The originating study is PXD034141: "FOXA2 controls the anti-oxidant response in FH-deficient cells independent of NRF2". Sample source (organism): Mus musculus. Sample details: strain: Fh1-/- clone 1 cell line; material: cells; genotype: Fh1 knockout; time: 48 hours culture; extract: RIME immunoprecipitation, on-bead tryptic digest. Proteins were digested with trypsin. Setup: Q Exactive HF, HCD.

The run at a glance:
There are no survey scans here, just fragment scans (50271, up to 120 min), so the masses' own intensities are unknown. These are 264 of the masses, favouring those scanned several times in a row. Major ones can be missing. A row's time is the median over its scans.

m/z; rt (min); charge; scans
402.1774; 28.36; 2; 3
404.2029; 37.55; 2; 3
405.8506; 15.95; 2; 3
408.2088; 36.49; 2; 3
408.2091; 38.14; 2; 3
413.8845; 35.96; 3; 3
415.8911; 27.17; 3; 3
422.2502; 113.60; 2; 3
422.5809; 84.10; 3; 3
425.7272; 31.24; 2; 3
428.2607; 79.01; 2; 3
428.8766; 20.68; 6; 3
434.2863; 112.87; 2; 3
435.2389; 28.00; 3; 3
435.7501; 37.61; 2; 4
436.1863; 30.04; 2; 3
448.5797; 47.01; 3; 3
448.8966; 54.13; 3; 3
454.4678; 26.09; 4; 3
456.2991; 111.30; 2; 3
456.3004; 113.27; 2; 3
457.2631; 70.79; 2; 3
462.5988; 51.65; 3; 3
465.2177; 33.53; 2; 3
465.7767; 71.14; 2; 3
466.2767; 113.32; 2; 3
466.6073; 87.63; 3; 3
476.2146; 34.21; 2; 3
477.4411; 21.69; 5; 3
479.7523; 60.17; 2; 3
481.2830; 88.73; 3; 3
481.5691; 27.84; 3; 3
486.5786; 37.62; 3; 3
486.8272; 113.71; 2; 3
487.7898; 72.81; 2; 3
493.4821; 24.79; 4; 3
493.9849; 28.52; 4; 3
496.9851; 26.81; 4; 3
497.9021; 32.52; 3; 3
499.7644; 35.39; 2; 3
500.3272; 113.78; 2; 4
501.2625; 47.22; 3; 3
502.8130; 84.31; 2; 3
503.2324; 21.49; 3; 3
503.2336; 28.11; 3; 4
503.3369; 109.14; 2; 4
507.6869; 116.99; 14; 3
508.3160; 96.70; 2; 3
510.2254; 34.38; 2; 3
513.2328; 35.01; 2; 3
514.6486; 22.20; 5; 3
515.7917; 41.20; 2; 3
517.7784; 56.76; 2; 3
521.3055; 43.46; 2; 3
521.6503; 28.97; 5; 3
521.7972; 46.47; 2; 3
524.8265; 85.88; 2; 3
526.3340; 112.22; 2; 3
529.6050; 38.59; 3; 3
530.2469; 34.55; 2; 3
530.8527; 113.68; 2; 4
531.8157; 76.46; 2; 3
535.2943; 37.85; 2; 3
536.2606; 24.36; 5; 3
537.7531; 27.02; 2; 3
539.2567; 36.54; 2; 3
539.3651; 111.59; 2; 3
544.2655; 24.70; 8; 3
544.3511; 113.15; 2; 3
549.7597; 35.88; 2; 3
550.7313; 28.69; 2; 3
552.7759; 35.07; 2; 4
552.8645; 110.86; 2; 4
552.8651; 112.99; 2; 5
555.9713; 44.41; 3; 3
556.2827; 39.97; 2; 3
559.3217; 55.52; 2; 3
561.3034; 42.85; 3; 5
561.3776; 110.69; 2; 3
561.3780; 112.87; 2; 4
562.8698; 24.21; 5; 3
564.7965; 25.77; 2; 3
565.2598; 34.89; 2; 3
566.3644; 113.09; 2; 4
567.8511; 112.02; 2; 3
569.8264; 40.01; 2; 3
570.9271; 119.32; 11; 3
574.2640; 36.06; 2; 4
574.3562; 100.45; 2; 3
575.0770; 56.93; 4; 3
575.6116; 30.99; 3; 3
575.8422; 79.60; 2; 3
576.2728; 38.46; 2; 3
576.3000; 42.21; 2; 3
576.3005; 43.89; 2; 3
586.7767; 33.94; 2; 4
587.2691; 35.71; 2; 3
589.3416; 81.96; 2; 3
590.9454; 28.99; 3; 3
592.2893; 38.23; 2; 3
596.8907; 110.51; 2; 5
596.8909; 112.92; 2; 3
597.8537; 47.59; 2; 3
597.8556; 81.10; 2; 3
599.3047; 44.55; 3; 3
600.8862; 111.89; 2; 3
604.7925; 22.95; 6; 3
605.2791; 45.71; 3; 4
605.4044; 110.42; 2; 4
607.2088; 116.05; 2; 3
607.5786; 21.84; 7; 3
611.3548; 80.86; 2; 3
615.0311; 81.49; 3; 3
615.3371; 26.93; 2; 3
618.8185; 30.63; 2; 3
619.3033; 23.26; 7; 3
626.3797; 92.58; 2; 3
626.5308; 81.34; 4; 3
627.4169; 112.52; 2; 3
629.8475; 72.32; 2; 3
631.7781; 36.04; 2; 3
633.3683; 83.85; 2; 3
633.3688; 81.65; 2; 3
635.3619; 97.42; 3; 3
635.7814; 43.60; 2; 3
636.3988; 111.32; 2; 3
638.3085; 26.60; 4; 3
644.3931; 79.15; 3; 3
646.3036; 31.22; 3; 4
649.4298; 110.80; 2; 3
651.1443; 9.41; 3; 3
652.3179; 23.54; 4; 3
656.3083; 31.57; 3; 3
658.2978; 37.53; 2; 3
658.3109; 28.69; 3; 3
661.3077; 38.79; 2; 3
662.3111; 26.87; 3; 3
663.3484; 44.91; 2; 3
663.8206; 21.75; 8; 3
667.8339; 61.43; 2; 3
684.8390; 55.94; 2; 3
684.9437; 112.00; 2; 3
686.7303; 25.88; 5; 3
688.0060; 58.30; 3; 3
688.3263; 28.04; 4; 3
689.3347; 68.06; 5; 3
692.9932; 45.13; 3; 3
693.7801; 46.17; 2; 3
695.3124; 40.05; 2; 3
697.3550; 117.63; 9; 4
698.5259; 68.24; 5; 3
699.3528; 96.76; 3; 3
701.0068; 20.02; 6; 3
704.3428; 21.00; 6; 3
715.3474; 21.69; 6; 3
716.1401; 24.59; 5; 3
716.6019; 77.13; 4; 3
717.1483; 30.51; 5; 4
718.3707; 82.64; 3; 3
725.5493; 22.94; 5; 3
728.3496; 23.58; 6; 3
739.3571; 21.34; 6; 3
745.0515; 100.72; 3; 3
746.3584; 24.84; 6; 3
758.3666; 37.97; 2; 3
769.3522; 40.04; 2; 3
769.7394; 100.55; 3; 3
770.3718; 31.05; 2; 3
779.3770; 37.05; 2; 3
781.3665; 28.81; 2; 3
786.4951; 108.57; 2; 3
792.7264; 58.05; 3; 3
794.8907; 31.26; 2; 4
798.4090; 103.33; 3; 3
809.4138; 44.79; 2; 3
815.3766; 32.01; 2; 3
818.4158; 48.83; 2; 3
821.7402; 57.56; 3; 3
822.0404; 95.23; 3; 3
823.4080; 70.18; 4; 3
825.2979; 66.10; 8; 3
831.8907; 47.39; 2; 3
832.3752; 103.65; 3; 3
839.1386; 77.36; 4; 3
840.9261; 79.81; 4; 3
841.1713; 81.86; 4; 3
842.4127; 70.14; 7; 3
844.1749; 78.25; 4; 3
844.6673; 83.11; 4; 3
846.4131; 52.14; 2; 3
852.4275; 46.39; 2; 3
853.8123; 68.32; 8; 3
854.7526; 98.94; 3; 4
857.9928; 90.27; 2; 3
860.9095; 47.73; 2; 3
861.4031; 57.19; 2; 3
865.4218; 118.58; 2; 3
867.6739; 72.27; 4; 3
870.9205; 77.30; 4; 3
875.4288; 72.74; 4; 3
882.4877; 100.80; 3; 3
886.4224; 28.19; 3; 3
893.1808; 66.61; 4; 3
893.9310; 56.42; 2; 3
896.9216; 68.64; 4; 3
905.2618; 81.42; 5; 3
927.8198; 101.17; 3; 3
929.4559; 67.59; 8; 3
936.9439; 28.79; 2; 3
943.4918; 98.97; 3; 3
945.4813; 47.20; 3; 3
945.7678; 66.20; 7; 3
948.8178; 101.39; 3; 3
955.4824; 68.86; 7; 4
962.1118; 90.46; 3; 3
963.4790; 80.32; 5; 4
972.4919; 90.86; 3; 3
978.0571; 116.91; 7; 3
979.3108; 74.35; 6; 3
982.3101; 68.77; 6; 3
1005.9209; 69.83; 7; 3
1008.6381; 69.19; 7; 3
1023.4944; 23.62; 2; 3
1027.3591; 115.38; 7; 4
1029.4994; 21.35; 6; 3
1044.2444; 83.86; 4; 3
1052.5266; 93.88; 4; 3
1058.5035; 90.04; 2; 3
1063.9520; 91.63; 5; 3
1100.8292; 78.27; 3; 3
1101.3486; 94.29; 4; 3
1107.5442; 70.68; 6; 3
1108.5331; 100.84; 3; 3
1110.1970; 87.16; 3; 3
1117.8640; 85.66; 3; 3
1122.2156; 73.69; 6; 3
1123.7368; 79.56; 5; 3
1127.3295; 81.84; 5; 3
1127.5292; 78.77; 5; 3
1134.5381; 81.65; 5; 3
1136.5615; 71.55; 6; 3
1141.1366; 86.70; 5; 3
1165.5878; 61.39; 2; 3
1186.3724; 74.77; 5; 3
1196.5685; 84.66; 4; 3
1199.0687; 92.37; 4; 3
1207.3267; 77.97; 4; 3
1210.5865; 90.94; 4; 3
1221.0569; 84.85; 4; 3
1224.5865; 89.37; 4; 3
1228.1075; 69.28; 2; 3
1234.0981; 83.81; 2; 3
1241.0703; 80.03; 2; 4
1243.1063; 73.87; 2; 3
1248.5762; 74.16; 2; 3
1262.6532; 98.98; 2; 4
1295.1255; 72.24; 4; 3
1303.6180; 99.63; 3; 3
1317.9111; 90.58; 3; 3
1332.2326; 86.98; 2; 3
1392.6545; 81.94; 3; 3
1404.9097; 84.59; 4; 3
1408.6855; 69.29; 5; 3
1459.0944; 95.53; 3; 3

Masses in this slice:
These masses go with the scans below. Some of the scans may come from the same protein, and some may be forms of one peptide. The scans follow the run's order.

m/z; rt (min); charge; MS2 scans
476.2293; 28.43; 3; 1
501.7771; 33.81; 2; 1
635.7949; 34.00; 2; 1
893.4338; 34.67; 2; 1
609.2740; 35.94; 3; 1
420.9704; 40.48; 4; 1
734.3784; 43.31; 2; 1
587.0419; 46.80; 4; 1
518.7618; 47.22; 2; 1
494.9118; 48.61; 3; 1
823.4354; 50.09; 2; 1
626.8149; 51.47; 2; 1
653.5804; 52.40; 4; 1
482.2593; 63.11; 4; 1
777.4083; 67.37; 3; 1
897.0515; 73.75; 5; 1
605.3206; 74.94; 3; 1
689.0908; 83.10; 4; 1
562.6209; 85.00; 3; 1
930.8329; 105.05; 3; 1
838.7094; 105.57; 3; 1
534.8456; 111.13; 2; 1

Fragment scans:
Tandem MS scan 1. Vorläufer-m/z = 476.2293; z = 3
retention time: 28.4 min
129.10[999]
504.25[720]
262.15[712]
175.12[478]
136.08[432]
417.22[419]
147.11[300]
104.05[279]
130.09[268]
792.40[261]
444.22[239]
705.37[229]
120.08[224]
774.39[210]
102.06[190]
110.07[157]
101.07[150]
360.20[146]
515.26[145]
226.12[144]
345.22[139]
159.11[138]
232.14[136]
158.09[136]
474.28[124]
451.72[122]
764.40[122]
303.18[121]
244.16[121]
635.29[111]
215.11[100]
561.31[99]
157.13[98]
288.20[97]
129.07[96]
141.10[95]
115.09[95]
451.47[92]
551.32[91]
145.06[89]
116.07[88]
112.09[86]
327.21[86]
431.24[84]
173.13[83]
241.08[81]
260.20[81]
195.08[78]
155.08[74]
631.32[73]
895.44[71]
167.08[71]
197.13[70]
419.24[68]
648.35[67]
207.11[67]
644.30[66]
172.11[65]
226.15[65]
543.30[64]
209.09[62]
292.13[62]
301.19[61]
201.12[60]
Assignment: RVAFSSGSMSGGAGR (prob. 90%)
Protein: Keratin, type II cytoskeletal 4 (Krt4, P07744) (or a close relative), a common contaminant
What each peak is:
104.05	imm(M)
112.09	imm(R-NH3)
120.08	b2-NH3++
158.09	y1-NH3
175.12	y1
215.11	y2-NH3
232.14	y2
303.18	y3
327.21	b3
360.20	y4
417.22	y5
474.28	b4
504.25	y6
543.30	b5-H2O
561.31	b5
631.32	b6-NH3
635.29	y7
648.35	b6
705.37	b7
764.40	a8
774.39	b8-H2O
792.40	b8

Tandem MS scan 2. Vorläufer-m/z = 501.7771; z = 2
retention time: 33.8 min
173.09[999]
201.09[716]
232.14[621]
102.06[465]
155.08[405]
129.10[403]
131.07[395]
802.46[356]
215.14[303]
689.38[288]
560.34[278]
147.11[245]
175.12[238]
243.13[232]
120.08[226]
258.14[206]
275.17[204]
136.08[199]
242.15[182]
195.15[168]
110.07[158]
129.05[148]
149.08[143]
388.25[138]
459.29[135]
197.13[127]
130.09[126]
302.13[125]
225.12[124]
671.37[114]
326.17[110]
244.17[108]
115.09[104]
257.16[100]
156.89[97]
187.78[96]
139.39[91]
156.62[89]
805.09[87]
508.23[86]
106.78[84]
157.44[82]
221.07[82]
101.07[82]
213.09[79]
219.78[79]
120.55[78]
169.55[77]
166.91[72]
Assignment: AELETALQK (prob. 99%)
Protein: Keratin, type II cytoskeletal 4 (Krt4, P07744) (or a close relative), a common contaminant
What each peak is:
101.07	imm(Q)
102.06	imm(E)
129.10	y1-H2O
130.09	y1-NH3
147.11	y1
173.09	a2
201.09	b2
257.16	y2-H2O
258.14	y2-NH3
275.17	y2
302.13	int ETA
388.25	y3
459.29	y4
560.34	y5
671.37	y6-H2O
689.38	y6
802.46	y7

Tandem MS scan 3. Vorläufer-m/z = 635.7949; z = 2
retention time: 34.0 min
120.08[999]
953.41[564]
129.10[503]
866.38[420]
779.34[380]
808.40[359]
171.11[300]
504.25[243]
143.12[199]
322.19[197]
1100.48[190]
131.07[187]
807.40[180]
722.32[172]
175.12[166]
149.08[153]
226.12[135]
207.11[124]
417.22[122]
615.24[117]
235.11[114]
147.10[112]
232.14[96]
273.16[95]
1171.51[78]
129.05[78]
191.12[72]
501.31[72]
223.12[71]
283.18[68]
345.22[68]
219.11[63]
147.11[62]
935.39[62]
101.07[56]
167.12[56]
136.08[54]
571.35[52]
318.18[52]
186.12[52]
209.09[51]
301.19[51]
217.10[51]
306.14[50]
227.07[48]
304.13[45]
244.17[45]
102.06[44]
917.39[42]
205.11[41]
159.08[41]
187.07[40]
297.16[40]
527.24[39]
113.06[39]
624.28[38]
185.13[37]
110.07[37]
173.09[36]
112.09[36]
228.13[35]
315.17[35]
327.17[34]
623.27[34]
Against scan 1, this peptide measures about 156.09 Da lighter. Recurring here: that scan's y1, y2, y5 and y6. Moved by the same mass: that scan's b4 to 318.18 (b3 here).
Assignment: VAFSSGSMSGGAGR (prob. 99%)
Protein: Keratin, type II cytoskeletal 4 (Krt4, P07744) (or a close relative), a common contaminant
What each peak is:
112.09	imm(R-NH3)
120.08	imm(F)
143.12	a2
171.11	b2
175.12	y1
191.12	int AF-CO
207.11	int FS-CO
217.10	int FS-H2O
219.11	int AF
232.14	y2
235.11	int FS
306.14	int AFS
318.18	b3
417.22	y5
504.25	y6
722.32	y8
779.34	y9
866.38	y10
935.39	y11-H2O
953.41	y11
1100.48	y12
1171.51	y13

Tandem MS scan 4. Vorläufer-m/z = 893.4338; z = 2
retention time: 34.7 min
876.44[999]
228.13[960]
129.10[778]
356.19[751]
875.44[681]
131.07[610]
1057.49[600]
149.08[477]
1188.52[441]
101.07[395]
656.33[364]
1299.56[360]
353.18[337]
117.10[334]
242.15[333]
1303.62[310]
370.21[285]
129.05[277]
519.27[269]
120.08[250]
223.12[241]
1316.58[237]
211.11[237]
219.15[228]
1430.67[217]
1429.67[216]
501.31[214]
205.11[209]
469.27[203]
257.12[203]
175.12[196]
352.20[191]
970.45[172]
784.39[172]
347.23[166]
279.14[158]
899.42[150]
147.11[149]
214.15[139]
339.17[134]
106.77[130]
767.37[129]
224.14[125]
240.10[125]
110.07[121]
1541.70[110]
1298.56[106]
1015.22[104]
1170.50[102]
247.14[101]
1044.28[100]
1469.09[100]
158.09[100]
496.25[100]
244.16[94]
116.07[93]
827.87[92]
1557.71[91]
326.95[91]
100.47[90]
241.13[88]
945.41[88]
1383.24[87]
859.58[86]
Assignment: VQQLQMSADQHGDSLK selected as M+1 (prob. 99%)
Protein: Keratin, type II cytoskeletal 4 (Krt4, P07744) (or a close relative), a common contaminant
What each peak is:
101.07	imm(Q)
110.07	imm(H)
129.10	y1-H2O
147.11	y1
211.11	b2-NH3
228.13	b2
339.17	b3-NH3
347.23	y3
356.19	b3
370.21	int QQL
469.27	b4
519.27	y5
656.33	y6
767.37	y7-NH3
784.39	y7
899.42	y8
970.45	y9
1057.49	y10
1170.50	y11-H2O
1188.52	y11
1298.56	y12-H2O
1299.56	y12-NH3
1316.58	y12
1429.67	y13
1430.67	y13 13C
1557.71	y14

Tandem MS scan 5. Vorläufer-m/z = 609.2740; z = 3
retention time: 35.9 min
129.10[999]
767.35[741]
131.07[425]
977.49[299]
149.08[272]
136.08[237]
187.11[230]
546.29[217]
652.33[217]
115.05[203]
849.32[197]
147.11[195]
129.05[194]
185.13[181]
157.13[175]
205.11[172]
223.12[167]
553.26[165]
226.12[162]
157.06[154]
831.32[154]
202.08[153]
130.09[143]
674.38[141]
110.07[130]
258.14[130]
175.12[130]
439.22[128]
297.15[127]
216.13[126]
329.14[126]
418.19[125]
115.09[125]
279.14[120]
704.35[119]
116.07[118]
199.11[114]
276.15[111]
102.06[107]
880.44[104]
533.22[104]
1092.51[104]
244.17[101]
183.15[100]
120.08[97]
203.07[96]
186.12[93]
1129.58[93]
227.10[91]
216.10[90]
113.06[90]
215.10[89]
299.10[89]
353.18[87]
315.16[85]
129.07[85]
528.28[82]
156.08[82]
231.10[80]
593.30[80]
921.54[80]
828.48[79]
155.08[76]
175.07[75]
Assignment: GGSDDSSKDPIDVNYEK (prob. 99%)
Protein: Poly [ADP-ribose] polymerase 1 (Parp1, P11103)
What each peak is:
102.06	imm(E)
115.05	b2
129.10	y1-H2O
130.09	y1-NH3
136.08	imm(Y)
147.11	y1
202.08	b3
258.14	y2-H2O
276.15	y2
299.10	b4-H2O
329.14	int DVN
418.19	int DSSK
439.22	y3
553.26	y4
652.33	y5
767.35	y6
831.32	b9-H2O
849.32	b9
880.44	y7
977.49	y8
1092.51	y9

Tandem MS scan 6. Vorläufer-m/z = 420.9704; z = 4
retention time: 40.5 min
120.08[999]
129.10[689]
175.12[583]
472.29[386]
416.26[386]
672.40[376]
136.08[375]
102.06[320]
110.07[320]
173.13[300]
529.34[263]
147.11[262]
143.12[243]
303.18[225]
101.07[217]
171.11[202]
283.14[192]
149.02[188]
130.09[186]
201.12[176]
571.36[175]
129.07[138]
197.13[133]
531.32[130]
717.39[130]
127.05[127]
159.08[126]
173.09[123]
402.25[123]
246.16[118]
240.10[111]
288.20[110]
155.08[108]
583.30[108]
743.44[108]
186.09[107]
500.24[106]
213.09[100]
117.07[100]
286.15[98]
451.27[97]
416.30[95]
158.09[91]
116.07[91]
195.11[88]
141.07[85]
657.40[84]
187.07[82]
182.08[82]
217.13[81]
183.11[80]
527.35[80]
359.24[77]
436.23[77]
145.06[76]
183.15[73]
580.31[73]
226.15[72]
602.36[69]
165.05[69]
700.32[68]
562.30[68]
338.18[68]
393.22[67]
Assignment: SGEEHDKLQQLLQR (prob. 90%)
Protein: rRNA biogenesis protein RRP36 (Rrp36, A0A3B2WB30)
What each peak is:
101.07	imm(Q)
102.06	imm(E)
110.07	imm(H)
117.07	a2
127.05	b2-H2O
145.06	b2
158.09	y1-NH3
175.12	y1
286.15	y2-NH3
303.18	y2
416.26	y3
529.34	y4
657.40	y5

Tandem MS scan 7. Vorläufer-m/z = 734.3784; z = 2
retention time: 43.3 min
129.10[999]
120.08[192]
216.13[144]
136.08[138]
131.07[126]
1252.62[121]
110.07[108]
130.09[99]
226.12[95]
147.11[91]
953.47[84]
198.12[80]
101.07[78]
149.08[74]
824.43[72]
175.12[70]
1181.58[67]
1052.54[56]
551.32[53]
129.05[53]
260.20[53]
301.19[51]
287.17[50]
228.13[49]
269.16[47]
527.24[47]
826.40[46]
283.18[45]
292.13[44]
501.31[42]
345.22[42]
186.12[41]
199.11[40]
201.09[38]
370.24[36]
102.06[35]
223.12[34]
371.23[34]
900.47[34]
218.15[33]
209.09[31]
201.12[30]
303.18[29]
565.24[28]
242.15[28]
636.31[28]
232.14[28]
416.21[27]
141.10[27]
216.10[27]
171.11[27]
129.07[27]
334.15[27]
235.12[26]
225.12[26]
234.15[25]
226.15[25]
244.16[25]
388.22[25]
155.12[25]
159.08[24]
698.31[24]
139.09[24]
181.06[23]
Assignment: SKAEVESWYQIK (prob. 99%)
Protein: Keratin, type II cytoskeletal 4 (Krt4, P07744) (or a close relative), a common contaminant
What each peak is:
101.07	imm(Q)
102.06	imm(E)
129.10	y1-H2O
130.09	y1-NH3
136.08	imm(Y)
147.11	y1
198.12	b2-H2O
199.11	b2-NH3
216.13	b2
260.20	y2
269.16	b3-H2O
287.17	b3
370.24	y3-H2O
371.23	y3-NH3
388.22	a4
416.21	b4
551.32	y4
565.24	int SWYQ
824.43	y6
953.47	y7
1052.54	y8
1181.58	y9
1252.62	y10

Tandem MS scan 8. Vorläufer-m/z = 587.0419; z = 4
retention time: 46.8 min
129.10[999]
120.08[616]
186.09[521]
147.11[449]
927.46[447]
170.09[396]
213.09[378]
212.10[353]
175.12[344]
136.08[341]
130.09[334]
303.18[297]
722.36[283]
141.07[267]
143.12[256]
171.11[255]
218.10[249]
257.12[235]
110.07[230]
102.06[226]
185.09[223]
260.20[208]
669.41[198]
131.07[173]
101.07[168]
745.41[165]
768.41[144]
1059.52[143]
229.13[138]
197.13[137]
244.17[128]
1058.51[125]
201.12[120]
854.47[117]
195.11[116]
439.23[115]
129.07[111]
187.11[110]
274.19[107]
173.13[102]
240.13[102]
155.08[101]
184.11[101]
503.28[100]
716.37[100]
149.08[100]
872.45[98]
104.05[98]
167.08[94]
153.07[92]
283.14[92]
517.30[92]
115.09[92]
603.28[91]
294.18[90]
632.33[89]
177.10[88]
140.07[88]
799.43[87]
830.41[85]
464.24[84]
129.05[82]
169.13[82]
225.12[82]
Assignment: GGAAVDPDSGLEHSAHVLEK(gg)GGK (prob. 35%)
Protein: Poly [ADP-ribose] polymerase 1 (Parp1, P11103), if the peptide is right
What each peak is:
102.06	imm(E)
110.07	imm(H)
129.10	y1-H2O
130.09	y1-NH3
147.11	y1
186.09	b3
187.11	y2-NH3
229.13	a4
257.12	b4

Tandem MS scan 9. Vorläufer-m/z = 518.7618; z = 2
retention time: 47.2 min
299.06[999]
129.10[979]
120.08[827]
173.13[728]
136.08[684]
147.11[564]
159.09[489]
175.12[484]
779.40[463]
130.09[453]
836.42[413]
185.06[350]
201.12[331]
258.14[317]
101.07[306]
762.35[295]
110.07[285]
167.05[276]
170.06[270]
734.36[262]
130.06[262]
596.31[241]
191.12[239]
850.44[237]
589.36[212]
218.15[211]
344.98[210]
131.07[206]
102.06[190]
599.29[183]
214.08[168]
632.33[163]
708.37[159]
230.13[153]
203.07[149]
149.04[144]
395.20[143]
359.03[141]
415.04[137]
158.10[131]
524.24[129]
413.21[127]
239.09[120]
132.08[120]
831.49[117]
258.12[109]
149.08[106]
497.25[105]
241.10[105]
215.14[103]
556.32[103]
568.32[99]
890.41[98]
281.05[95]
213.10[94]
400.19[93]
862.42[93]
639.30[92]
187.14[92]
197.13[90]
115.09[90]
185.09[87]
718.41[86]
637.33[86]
Assignment: WAAALEGYR (prob. 99%)
Protein: GA-binding protein alpha chain (Gabpa, Q00422)
What each peak is:
102.06	imm(E)
136.08	imm(Y)
159.09	imm(W)
175.12	y1
230.13	a2
258.12	b2
395.20	y3
400.19	b4
524.24	y4
637.33	y5
708.37	y6
779.40	y7
850.44	y8

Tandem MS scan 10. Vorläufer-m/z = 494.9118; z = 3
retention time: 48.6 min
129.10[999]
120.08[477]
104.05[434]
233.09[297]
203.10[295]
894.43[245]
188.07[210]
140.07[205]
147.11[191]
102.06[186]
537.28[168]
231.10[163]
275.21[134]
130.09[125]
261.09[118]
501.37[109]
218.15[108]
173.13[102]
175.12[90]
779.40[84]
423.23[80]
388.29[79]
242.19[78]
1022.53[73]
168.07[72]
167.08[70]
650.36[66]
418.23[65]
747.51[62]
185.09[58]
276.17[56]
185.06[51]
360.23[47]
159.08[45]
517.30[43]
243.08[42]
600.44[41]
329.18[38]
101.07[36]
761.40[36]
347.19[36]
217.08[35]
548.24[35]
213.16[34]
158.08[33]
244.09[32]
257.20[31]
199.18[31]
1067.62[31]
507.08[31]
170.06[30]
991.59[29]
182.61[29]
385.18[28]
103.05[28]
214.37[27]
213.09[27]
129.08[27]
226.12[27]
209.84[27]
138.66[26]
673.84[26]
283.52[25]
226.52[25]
Assignment: MESLKDEINFTR (prob. 99%)
Protein: Keratin, type II cytoskeletal 4 (Krt4, P07744) (or a close relative), a common contaminant
What each peak is:
102.06	imm(E)
104.05	imm(M)
120.08	imm(F)
175.12	y1
233.09	a2
243.08	b2-H2O
261.09	b2
276.17	y2
423.23	y3
537.28	y4
650.36	y5
779.40	y6
894.43	y7
1022.53	y8
Probable co-eluting peptide: TEMENEFVLIKK (3+), giving y1 147.11, b2 231.10, y2 275.21, y3 388.29, y4 501.37, y5 600.44, y6 747.51

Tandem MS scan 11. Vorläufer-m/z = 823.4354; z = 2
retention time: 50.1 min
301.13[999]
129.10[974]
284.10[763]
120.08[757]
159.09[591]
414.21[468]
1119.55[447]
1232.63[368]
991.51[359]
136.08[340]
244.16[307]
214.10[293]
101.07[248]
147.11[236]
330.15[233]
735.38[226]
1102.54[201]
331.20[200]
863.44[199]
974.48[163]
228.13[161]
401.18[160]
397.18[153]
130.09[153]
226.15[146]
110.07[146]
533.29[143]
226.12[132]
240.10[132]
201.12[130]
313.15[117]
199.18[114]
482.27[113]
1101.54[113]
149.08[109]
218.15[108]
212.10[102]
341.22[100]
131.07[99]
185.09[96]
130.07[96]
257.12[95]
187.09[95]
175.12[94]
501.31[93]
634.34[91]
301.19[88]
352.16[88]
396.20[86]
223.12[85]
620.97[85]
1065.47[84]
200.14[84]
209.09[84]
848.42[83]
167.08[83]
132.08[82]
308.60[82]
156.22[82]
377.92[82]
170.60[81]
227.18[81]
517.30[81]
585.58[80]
Assignment: WNLLQQQTTTTSPK (prob. 90%)
Protein: Keratin, type II cytoskeletal 4 (Krt4, P07744) (or a close relative), a common contaminant
What each peak is:
101.07	imm(Q)
129.10	y1-H2O
130.09	y1-NH3
147.11	y1
159.09	imm(W)
167.08	int SP-H2O
185.09	int SP
199.18	int LL-CO
200.14	int NL-CO
226.15	y2-H2O
227.18	int LL
228.13	int NL
244.16	y2
257.12	int QQ
284.10	b2-NH3
301.13	b2
331.20	y3
341.22	int NLL
396.20	b3-H2O
397.18	b3-NH3
414.21	b3
533.29	y5
634.34	y6
735.38	y7
863.44	y8
974.48	y9-NH3
991.51	y9
1101.54	y10-H2O
1102.54	y10-NH3
1119.55	y10
1232.63	y11

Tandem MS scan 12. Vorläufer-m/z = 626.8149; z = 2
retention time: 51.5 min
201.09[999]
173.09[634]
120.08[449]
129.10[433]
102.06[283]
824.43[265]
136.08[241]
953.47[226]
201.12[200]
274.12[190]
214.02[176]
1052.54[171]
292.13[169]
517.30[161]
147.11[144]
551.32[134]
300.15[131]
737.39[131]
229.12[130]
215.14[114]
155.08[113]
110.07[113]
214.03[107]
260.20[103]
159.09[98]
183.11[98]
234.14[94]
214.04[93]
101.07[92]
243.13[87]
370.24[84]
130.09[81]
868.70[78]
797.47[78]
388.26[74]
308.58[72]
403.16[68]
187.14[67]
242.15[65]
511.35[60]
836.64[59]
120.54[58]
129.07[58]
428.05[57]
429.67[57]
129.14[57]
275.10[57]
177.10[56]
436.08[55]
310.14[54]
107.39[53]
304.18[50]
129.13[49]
Relative to scan 7, the neutral mass is about 215.13 Da lighter. Recurring here: that scan's y1, y2, y4, y6, y7 and y8. Moved by the same mass: scan 7's b4 to 201.09 (b2 here).
Assignment: AEVESWYQIK (prob. 99%)
Protein: Keratin, type II cytoskeletal 4 (Krt4, P07744) (or a close relative), a common contaminant
What each peak is:
101.07	imm(Q)
102.06	imm(E)
129.10	y1-H2O
130.09	y1-NH3
136.08	imm(Y)
147.11	y1
159.09	imm(W)
173.09	a2
201.09	b2
201.12	int EV-CO
229.12	int EV
242.15	int QI
260.20	y2
274.12	int SW
292.13	int YQ
300.15	b3
370.24	y3-H2O
388.26	y3
403.16	int ESW
551.32	y4
737.39	y5
824.43	y6
953.47	y7
1052.54	y8

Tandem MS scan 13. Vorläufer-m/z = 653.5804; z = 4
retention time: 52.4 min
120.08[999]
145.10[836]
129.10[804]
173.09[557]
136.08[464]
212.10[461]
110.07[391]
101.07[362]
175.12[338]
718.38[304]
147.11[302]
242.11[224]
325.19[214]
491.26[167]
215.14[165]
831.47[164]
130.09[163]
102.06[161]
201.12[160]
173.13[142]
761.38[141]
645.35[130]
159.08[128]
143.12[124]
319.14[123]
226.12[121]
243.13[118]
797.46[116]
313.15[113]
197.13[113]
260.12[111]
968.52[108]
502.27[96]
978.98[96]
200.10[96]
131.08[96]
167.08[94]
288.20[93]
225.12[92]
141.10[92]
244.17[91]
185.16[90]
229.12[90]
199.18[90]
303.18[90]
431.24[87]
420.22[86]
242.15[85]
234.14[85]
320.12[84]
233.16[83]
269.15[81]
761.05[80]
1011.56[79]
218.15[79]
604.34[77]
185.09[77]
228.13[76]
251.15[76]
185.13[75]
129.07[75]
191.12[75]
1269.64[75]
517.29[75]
Assignment: TASAPNLAETEKETAEHLNLAGTSR (prob. 99%)
Protein: Liprin-beta-1 (Ppfibp1, Q8C8U0)
What each peak is:
102.06	imm(E)
110.07	imm(H)
145.10	a2
173.09	b2
175.12	y1
242.11	b3-H2O
242.15	int LAG
260.12	b3
313.15	b4-H2O
325.19	int PNL
420.22	y4
491.26	y5
604.34	y6
718.38	y7
761.05	y21+++
761.38	y21+++ 13C
831.47	y8
968.52	y9
978.98	y18++
1269.64	y12

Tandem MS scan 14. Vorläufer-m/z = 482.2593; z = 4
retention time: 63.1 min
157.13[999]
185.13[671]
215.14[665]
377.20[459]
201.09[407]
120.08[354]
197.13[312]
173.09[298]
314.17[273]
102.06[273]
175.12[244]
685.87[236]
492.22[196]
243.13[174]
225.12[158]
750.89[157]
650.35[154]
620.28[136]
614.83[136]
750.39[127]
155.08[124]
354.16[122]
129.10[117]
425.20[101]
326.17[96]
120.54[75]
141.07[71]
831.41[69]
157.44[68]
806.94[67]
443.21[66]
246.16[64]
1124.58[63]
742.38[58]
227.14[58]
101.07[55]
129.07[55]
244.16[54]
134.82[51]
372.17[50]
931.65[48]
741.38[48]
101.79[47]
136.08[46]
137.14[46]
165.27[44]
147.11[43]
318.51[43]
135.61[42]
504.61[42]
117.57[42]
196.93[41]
Assignment: LAELEE(-h2o)ALQKAKQDMAR (prob. 70%); alternatively LAELE(-h2o)EALQKAKQDMAR (prob. 10%)
These differ only in where the modification sits.
Protein: Keratin, type II cytoskeletal 5 (KRT5, P13647, Homo sapiens) (or a close relative), a common contaminant, if the peptide is right
What each peak is, assuming the first:
101.07	imm(Q)
102.06	imm(E)
157.13	a2
173.09	int AE-CO
175.12	y1
185.13	b2
201.09	int AE
215.14	int EL-CO
225.12	int EL-H2O
243.13	int EL
246.16	y2
314.17	b3
354.16	int LEE(-h2o)
372.17	int ELE
377.20	y3
425.20	int LEE(-h2o)A
443.21	int AELE
492.22	y4
620.28	y5
685.87	y12++
741.38	y13-H2O++
750.39	y13++
750.89	y13++ 13C

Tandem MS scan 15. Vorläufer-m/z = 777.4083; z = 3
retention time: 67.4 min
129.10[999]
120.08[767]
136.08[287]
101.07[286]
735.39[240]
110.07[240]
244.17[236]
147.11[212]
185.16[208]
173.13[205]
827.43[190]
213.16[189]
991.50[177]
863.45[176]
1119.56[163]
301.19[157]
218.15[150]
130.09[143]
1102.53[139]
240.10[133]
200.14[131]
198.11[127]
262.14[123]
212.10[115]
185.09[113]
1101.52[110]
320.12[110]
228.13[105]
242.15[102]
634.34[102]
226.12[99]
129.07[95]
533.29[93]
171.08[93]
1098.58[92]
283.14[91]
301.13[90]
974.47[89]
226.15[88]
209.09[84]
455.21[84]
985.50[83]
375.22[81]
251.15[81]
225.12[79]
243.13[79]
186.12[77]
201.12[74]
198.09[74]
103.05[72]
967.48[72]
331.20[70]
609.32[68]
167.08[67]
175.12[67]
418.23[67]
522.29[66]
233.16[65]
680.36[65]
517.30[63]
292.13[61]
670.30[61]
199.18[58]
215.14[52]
Relative to scan 11, the neutral mass is about 684.35 Da heavier. Recurring here: scan 11's y2, y3, y5, y6, y7, y8, y9 and y10. Shifted by that mass: that scan's b2 to 985.50 (b7 here), b3 to 1098.58 (b8 here).
Assignment: VLETK(glut)WNLLQQQTTTTSPK (prob. 85%)
Protein: Keratin, type II cytoskeletal 4 (Krt4, P07744) (or a close relative), a common contaminant
What each peak is:
101.07	imm(Q)
129.10	y1-H2O
130.09	y1-NH3
147.11	y1
185.16	a2
213.16	b2
226.15	y2-H2O
244.17	y2
331.20	y3
533.29	y5
634.34	y6
735.39	y7
863.45	y8
967.48	b7-H2O
974.47	y9-NH3
985.50	b7
991.50	y9
1098.58	b8
1102.53	y10-NH3
1119.56	y10

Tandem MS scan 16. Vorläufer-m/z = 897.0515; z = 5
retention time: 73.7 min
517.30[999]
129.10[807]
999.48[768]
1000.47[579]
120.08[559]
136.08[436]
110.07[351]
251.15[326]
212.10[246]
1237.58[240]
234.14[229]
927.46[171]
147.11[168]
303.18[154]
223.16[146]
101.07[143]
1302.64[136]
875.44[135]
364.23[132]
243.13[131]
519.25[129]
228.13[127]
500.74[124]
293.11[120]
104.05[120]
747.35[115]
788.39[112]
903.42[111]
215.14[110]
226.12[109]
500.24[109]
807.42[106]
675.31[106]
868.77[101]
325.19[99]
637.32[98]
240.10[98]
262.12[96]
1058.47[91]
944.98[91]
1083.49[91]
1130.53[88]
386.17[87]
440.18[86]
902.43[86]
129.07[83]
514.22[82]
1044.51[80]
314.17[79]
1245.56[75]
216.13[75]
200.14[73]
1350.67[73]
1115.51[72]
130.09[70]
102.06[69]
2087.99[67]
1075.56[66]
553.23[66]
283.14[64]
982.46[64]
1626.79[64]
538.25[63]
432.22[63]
Assignment: not identified
A peptide near this m/z would explain some peaks: LEAELGNMQGLVEDFK (2+), giving y1 147.11, b2 243.13, b3 314.17, y4 538.25, y5 637.32, y7 807.42, y11 1237.58, y12 1350.67

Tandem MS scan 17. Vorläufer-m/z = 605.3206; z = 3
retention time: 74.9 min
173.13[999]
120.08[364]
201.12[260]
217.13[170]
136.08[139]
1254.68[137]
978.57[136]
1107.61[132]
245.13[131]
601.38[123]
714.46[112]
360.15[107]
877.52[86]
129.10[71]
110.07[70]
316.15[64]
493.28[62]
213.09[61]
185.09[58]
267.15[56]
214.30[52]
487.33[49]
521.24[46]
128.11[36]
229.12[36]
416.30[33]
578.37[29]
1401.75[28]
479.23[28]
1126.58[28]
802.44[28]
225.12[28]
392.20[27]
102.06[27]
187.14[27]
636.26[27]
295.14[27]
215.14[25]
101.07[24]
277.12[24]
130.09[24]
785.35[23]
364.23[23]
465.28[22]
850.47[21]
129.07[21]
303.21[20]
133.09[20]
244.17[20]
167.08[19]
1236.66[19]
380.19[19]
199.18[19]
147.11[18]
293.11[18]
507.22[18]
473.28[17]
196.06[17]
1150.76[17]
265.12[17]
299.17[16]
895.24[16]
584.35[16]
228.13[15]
Assignment: SLDPFFETYINALRK (prob. 99%)
Protein: Keratin, type II cytoskeletal 4 (Krt4, P07744) (or a close relative), a common contaminant
What each peak is:
102.06	imm(E)
120.08	imm(F)
129.10	y1-H2O
130.09	y1-NH3
136.08	imm(Y)
147.11	y1
173.13	a2
185.09	int DP-CO
201.12	b2
213.09	int DP
217.13	int PF-CO
228.13	int IN
229.12	int LD
245.13	int PF
265.12	int TY
267.15	int FF-CO
277.12	int FE
295.14	int FF
299.17	int INA
303.21	y2
316.15	b3
360.15	int DPF
392.20	int PFF
416.30	y3
487.33	y4
507.22	int DPFF
521.24	int PFFE
584.35	y5-NH3
601.38	y5
714.46	y6
785.35	int PFFETY
877.52	y7
978.57	y8
1107.61	y9
1236.66	y10-H2O
1254.68	y10
1401.75	y11

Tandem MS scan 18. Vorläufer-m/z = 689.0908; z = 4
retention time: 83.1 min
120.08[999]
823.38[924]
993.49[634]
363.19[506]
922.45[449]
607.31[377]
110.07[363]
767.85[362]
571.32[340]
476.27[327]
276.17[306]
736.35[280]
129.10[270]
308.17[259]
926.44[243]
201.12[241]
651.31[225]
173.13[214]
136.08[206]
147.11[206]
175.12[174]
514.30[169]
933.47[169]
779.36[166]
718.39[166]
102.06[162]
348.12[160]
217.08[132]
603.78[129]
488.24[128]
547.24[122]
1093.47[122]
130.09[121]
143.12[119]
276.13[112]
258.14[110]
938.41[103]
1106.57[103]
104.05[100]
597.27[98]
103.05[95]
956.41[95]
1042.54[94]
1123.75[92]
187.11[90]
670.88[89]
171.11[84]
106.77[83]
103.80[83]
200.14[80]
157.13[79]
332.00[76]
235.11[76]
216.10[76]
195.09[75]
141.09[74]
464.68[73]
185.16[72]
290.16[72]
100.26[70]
Assignment: IGHTGMETEHIVDNILAVSEMLSEK (prob. 99%)
Protein: Ribosomal L1 domain-containing protein 1 (Rsl1d1, Q8BVY0)
What each peak is:
102.06	imm(E)
104.05	imm(M)
110.07	imm(H)
129.10	y1-H2O
130.09	y1-NH3
143.12	a2
147.11	y1
171.11	b2
173.13	int LS-CO
187.11	int VS
195.09	int GH
201.12	int LS
217.08	int SE
258.14	y2-H2O
290.16	b3-H2O
308.17	b3
348.12	int SEM
363.19	y3
476.27	y4
488.24	y9-H2O++
547.24	b10++
597.27	b6
603.78	b11++
607.31	y5
736.35	y6
767.85	b14++
823.38	y7
922.45	y8
938.41	b9-H2O
956.41	b9
993.49	y9
1093.47	b10
1106.57	y10

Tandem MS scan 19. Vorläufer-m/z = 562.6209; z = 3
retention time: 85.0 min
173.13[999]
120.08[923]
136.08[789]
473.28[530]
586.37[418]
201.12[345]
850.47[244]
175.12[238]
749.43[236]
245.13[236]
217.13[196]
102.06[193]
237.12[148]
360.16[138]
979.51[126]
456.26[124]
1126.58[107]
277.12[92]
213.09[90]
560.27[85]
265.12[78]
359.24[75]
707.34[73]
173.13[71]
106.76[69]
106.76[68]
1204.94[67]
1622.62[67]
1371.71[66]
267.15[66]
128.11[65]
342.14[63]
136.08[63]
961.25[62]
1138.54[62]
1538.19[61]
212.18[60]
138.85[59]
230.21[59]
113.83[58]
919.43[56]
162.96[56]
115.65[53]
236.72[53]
Compared with scan 17, the neutral mass is about 128.10 Da lighter. The peaks in common include that scan's b2. Moved by the same mass: that scan's y2 to 175.12 (y1 here), y4 to 359.24 (y3 here), y5 to 473.28 (y4 here), y6 to 586.37 (y5 here), y7 to 749.43 (y6 here).
Assignment: SLDPFFETYINALR (prob. 99%)
Protein: Keratin, type II cytoskeletal 4 (Krt4, P07744) (or a close relative), a common contaminant
What each peak is:
102.06	imm(E)
120.08	imm(F)
136.08	imm(Y)
173.13	a2
175.12	y1
201.12	b2
213.09	int DP
217.13	int PF-CO
237.12	int TY-CO
245.13	int PF
265.12	int TY
277.12	int FE
359.24	y3
360.16	int DPF
456.26	y4-NH3
473.28	y4
560.27	b5
586.37	y5
707.34	b6
749.43	y6
850.47	y7
979.51	y8
1126.58	y9

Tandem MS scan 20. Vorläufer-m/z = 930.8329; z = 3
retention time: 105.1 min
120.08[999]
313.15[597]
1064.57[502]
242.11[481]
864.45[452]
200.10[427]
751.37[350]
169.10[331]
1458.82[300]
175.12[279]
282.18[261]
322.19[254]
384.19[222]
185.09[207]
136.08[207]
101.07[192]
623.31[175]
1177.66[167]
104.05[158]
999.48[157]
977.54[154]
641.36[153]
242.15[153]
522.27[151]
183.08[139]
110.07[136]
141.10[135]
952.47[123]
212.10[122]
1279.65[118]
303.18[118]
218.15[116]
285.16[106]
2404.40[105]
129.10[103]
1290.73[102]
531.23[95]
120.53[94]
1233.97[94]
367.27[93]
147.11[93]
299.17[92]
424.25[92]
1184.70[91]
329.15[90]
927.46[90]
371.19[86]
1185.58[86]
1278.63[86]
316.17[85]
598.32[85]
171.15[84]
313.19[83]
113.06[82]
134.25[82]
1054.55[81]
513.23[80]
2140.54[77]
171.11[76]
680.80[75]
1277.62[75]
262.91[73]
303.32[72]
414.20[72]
Assignment: AQIQTVIDANMFPALISILQTAEFR (prob. 99%)
Protein: Importin subunit alpha-5 (Kpna1, Q60960)
What each peak is:
101.07	imm(Q)
104.05	imm(M)
120.08	imm(F)
141.10	int PA-CO
169.10	int PA
175.12	y1
183.08	b2-NH3
200.10	b2
242.15	int QI
282.18	int PAL
313.19	b3
316.17	int FPA
322.19	y2
414.20	int IDAN
522.27	y4
623.31	y5
641.36	b6
751.37	y6
864.45	y7
977.54	y8
1054.55	b10
1064.57	y9
1177.66	y10
1185.58	b11
1290.73	y11
1458.82	y13

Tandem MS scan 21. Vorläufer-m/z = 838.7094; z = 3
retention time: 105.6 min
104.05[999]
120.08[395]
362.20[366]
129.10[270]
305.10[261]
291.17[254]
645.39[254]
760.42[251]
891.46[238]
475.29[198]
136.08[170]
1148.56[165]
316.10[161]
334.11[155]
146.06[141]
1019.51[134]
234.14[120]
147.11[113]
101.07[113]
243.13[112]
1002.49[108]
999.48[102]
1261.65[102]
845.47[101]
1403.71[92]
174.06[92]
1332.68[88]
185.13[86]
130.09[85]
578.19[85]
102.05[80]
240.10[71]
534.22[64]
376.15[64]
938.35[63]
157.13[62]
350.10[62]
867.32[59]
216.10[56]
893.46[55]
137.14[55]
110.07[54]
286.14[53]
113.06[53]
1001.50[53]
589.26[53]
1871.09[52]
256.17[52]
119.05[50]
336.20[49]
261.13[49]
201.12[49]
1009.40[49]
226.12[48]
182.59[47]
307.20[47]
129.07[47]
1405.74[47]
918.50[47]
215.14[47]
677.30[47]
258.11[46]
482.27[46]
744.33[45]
Assignment: (ac)-MMSDASDM(ox)LAAALEQMDGIIAGSK (prob. 99%)
Protein: Liprin-beta-1 (Ppfibp1, Q8C8U0)
What each peak is:
101.07	imm(Q)
102.05	imm(E)
104.05	imm(M)
129.07	int AG
129.10	y1-H2O
130.09	y1-NH3
146.06	a1
147.11	y1
157.13	int LA-CO
174.06	b1
185.13	int LA
215.14	int LE-CO
216.10	int AGS
234.14	y2
240.10	int EQ-H2O
243.13	int LE
256.17	int LAA
258.11	int EQ
261.13	int M(ox)L
286.14	int DGI
291.17	y3
305.10	b2
316.10	int MSD-H2O
334.11	int MSD
350.10	int SDM(ox)
362.20	y4
376.15	int DM(ox)L
475.29	y5
578.19	b5
645.39	y7
760.42	y8
891.46	y9
1001.50	y10-H2O
1002.49	y10-NH3
1019.51	y10
1148.56	y11
1261.65	y12
1332.68	y13
1403.71	y14

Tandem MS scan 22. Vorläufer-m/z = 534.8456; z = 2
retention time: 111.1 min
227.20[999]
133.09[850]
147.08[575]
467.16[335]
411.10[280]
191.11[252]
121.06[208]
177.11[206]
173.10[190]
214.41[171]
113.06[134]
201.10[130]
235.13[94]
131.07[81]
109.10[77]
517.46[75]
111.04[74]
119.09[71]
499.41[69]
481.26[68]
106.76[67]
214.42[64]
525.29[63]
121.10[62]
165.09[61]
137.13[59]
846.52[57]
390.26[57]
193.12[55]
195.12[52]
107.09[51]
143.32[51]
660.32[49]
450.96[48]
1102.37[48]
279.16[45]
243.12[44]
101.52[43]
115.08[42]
Assignment: not identified

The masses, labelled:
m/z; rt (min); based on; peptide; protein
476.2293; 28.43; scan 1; RVAFSSGSMSGGAGR; Krt4 (or a close relative), a contaminant
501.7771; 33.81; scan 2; AELETALQK; Krt4 (or a close relative), a contaminant
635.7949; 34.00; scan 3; VAFSSGSMSGGAGR; Krt4 (or a close relative), a contaminant
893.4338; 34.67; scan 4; VQQLQMSADQHGDSLK selected as M+1; Krt4 (or a close relative), a contaminant
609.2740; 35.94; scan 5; GGSDDSSKDPIDVNYEK; Parp1
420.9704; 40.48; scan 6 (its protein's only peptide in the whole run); SGEEHDKLQQLLQR; Rrp36 (rests on one peptide)
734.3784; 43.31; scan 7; SKAEVESWYQIK; Krt4 (or a close relative), a contaminant
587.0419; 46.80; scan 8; GGAAVDPDSGLEHSAHVLEK(gg)GGK (only a guess); Parp1, if the peptide is right
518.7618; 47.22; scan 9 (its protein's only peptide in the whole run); WAAALEGYR; Gabpa (rests on one peptide)
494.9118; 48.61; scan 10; MESLKDEINFTR; Krt4 (or a close relative), a contaminant
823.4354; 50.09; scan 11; WNLLQQQTTTTSPK; Krt4 (or a close relative), a contaminant
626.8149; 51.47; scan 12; AEVESWYQIK; Krt4 (or a close relative), a contaminant
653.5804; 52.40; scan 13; TASAPNLAETEKETAEHLNLAGTSR; Ppfibp1
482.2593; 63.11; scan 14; LAELEE(-h2o)ALQKAKQDMAR (uncertain); KRT5 of Homo sapiens (or a close relative), a contaminant, if the peptide is right
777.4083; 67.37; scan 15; VLETK(glut)WNLLQQQTTTTSPK; Krt4 (or a close relative), a contaminant
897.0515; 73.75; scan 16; unknown; -
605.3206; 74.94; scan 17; SLDPFFETYINALRK; Krt4 (or a close relative), a contaminant
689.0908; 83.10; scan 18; IGHTGMETEHIVDNILAVSEMLSEK; Rsl1d1
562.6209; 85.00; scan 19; SLDPFFETYINALR; Krt4 (or a close relative), a contaminant
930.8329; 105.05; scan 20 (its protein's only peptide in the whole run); AQIQTVIDANMFPALISILQTAEFR; Kpna1 (rests on one peptide)
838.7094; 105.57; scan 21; (ac)-MMSDASDM(ox)LAAALEQMDGIIAGSK; Ppfibp1
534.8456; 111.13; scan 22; unknown; -

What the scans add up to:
- Scans 1, 2, 3, 4, 7, 10, 11, 12, 15, 17 and 19: 11 peptides of Keratin, type II cytoskeletal 4 (Krt4, P07744), a common contaminant. These scans cover residues 27-41, 173-206, 271-282, 331-358 and 411-419 of its 525 residues.
- Scans 13 and 21: 2 peptides of Liprin-beta-1 (Ppfibp1, Q8C8U0). These scans cover residues 1-24 and 498-522 of its 969 residues.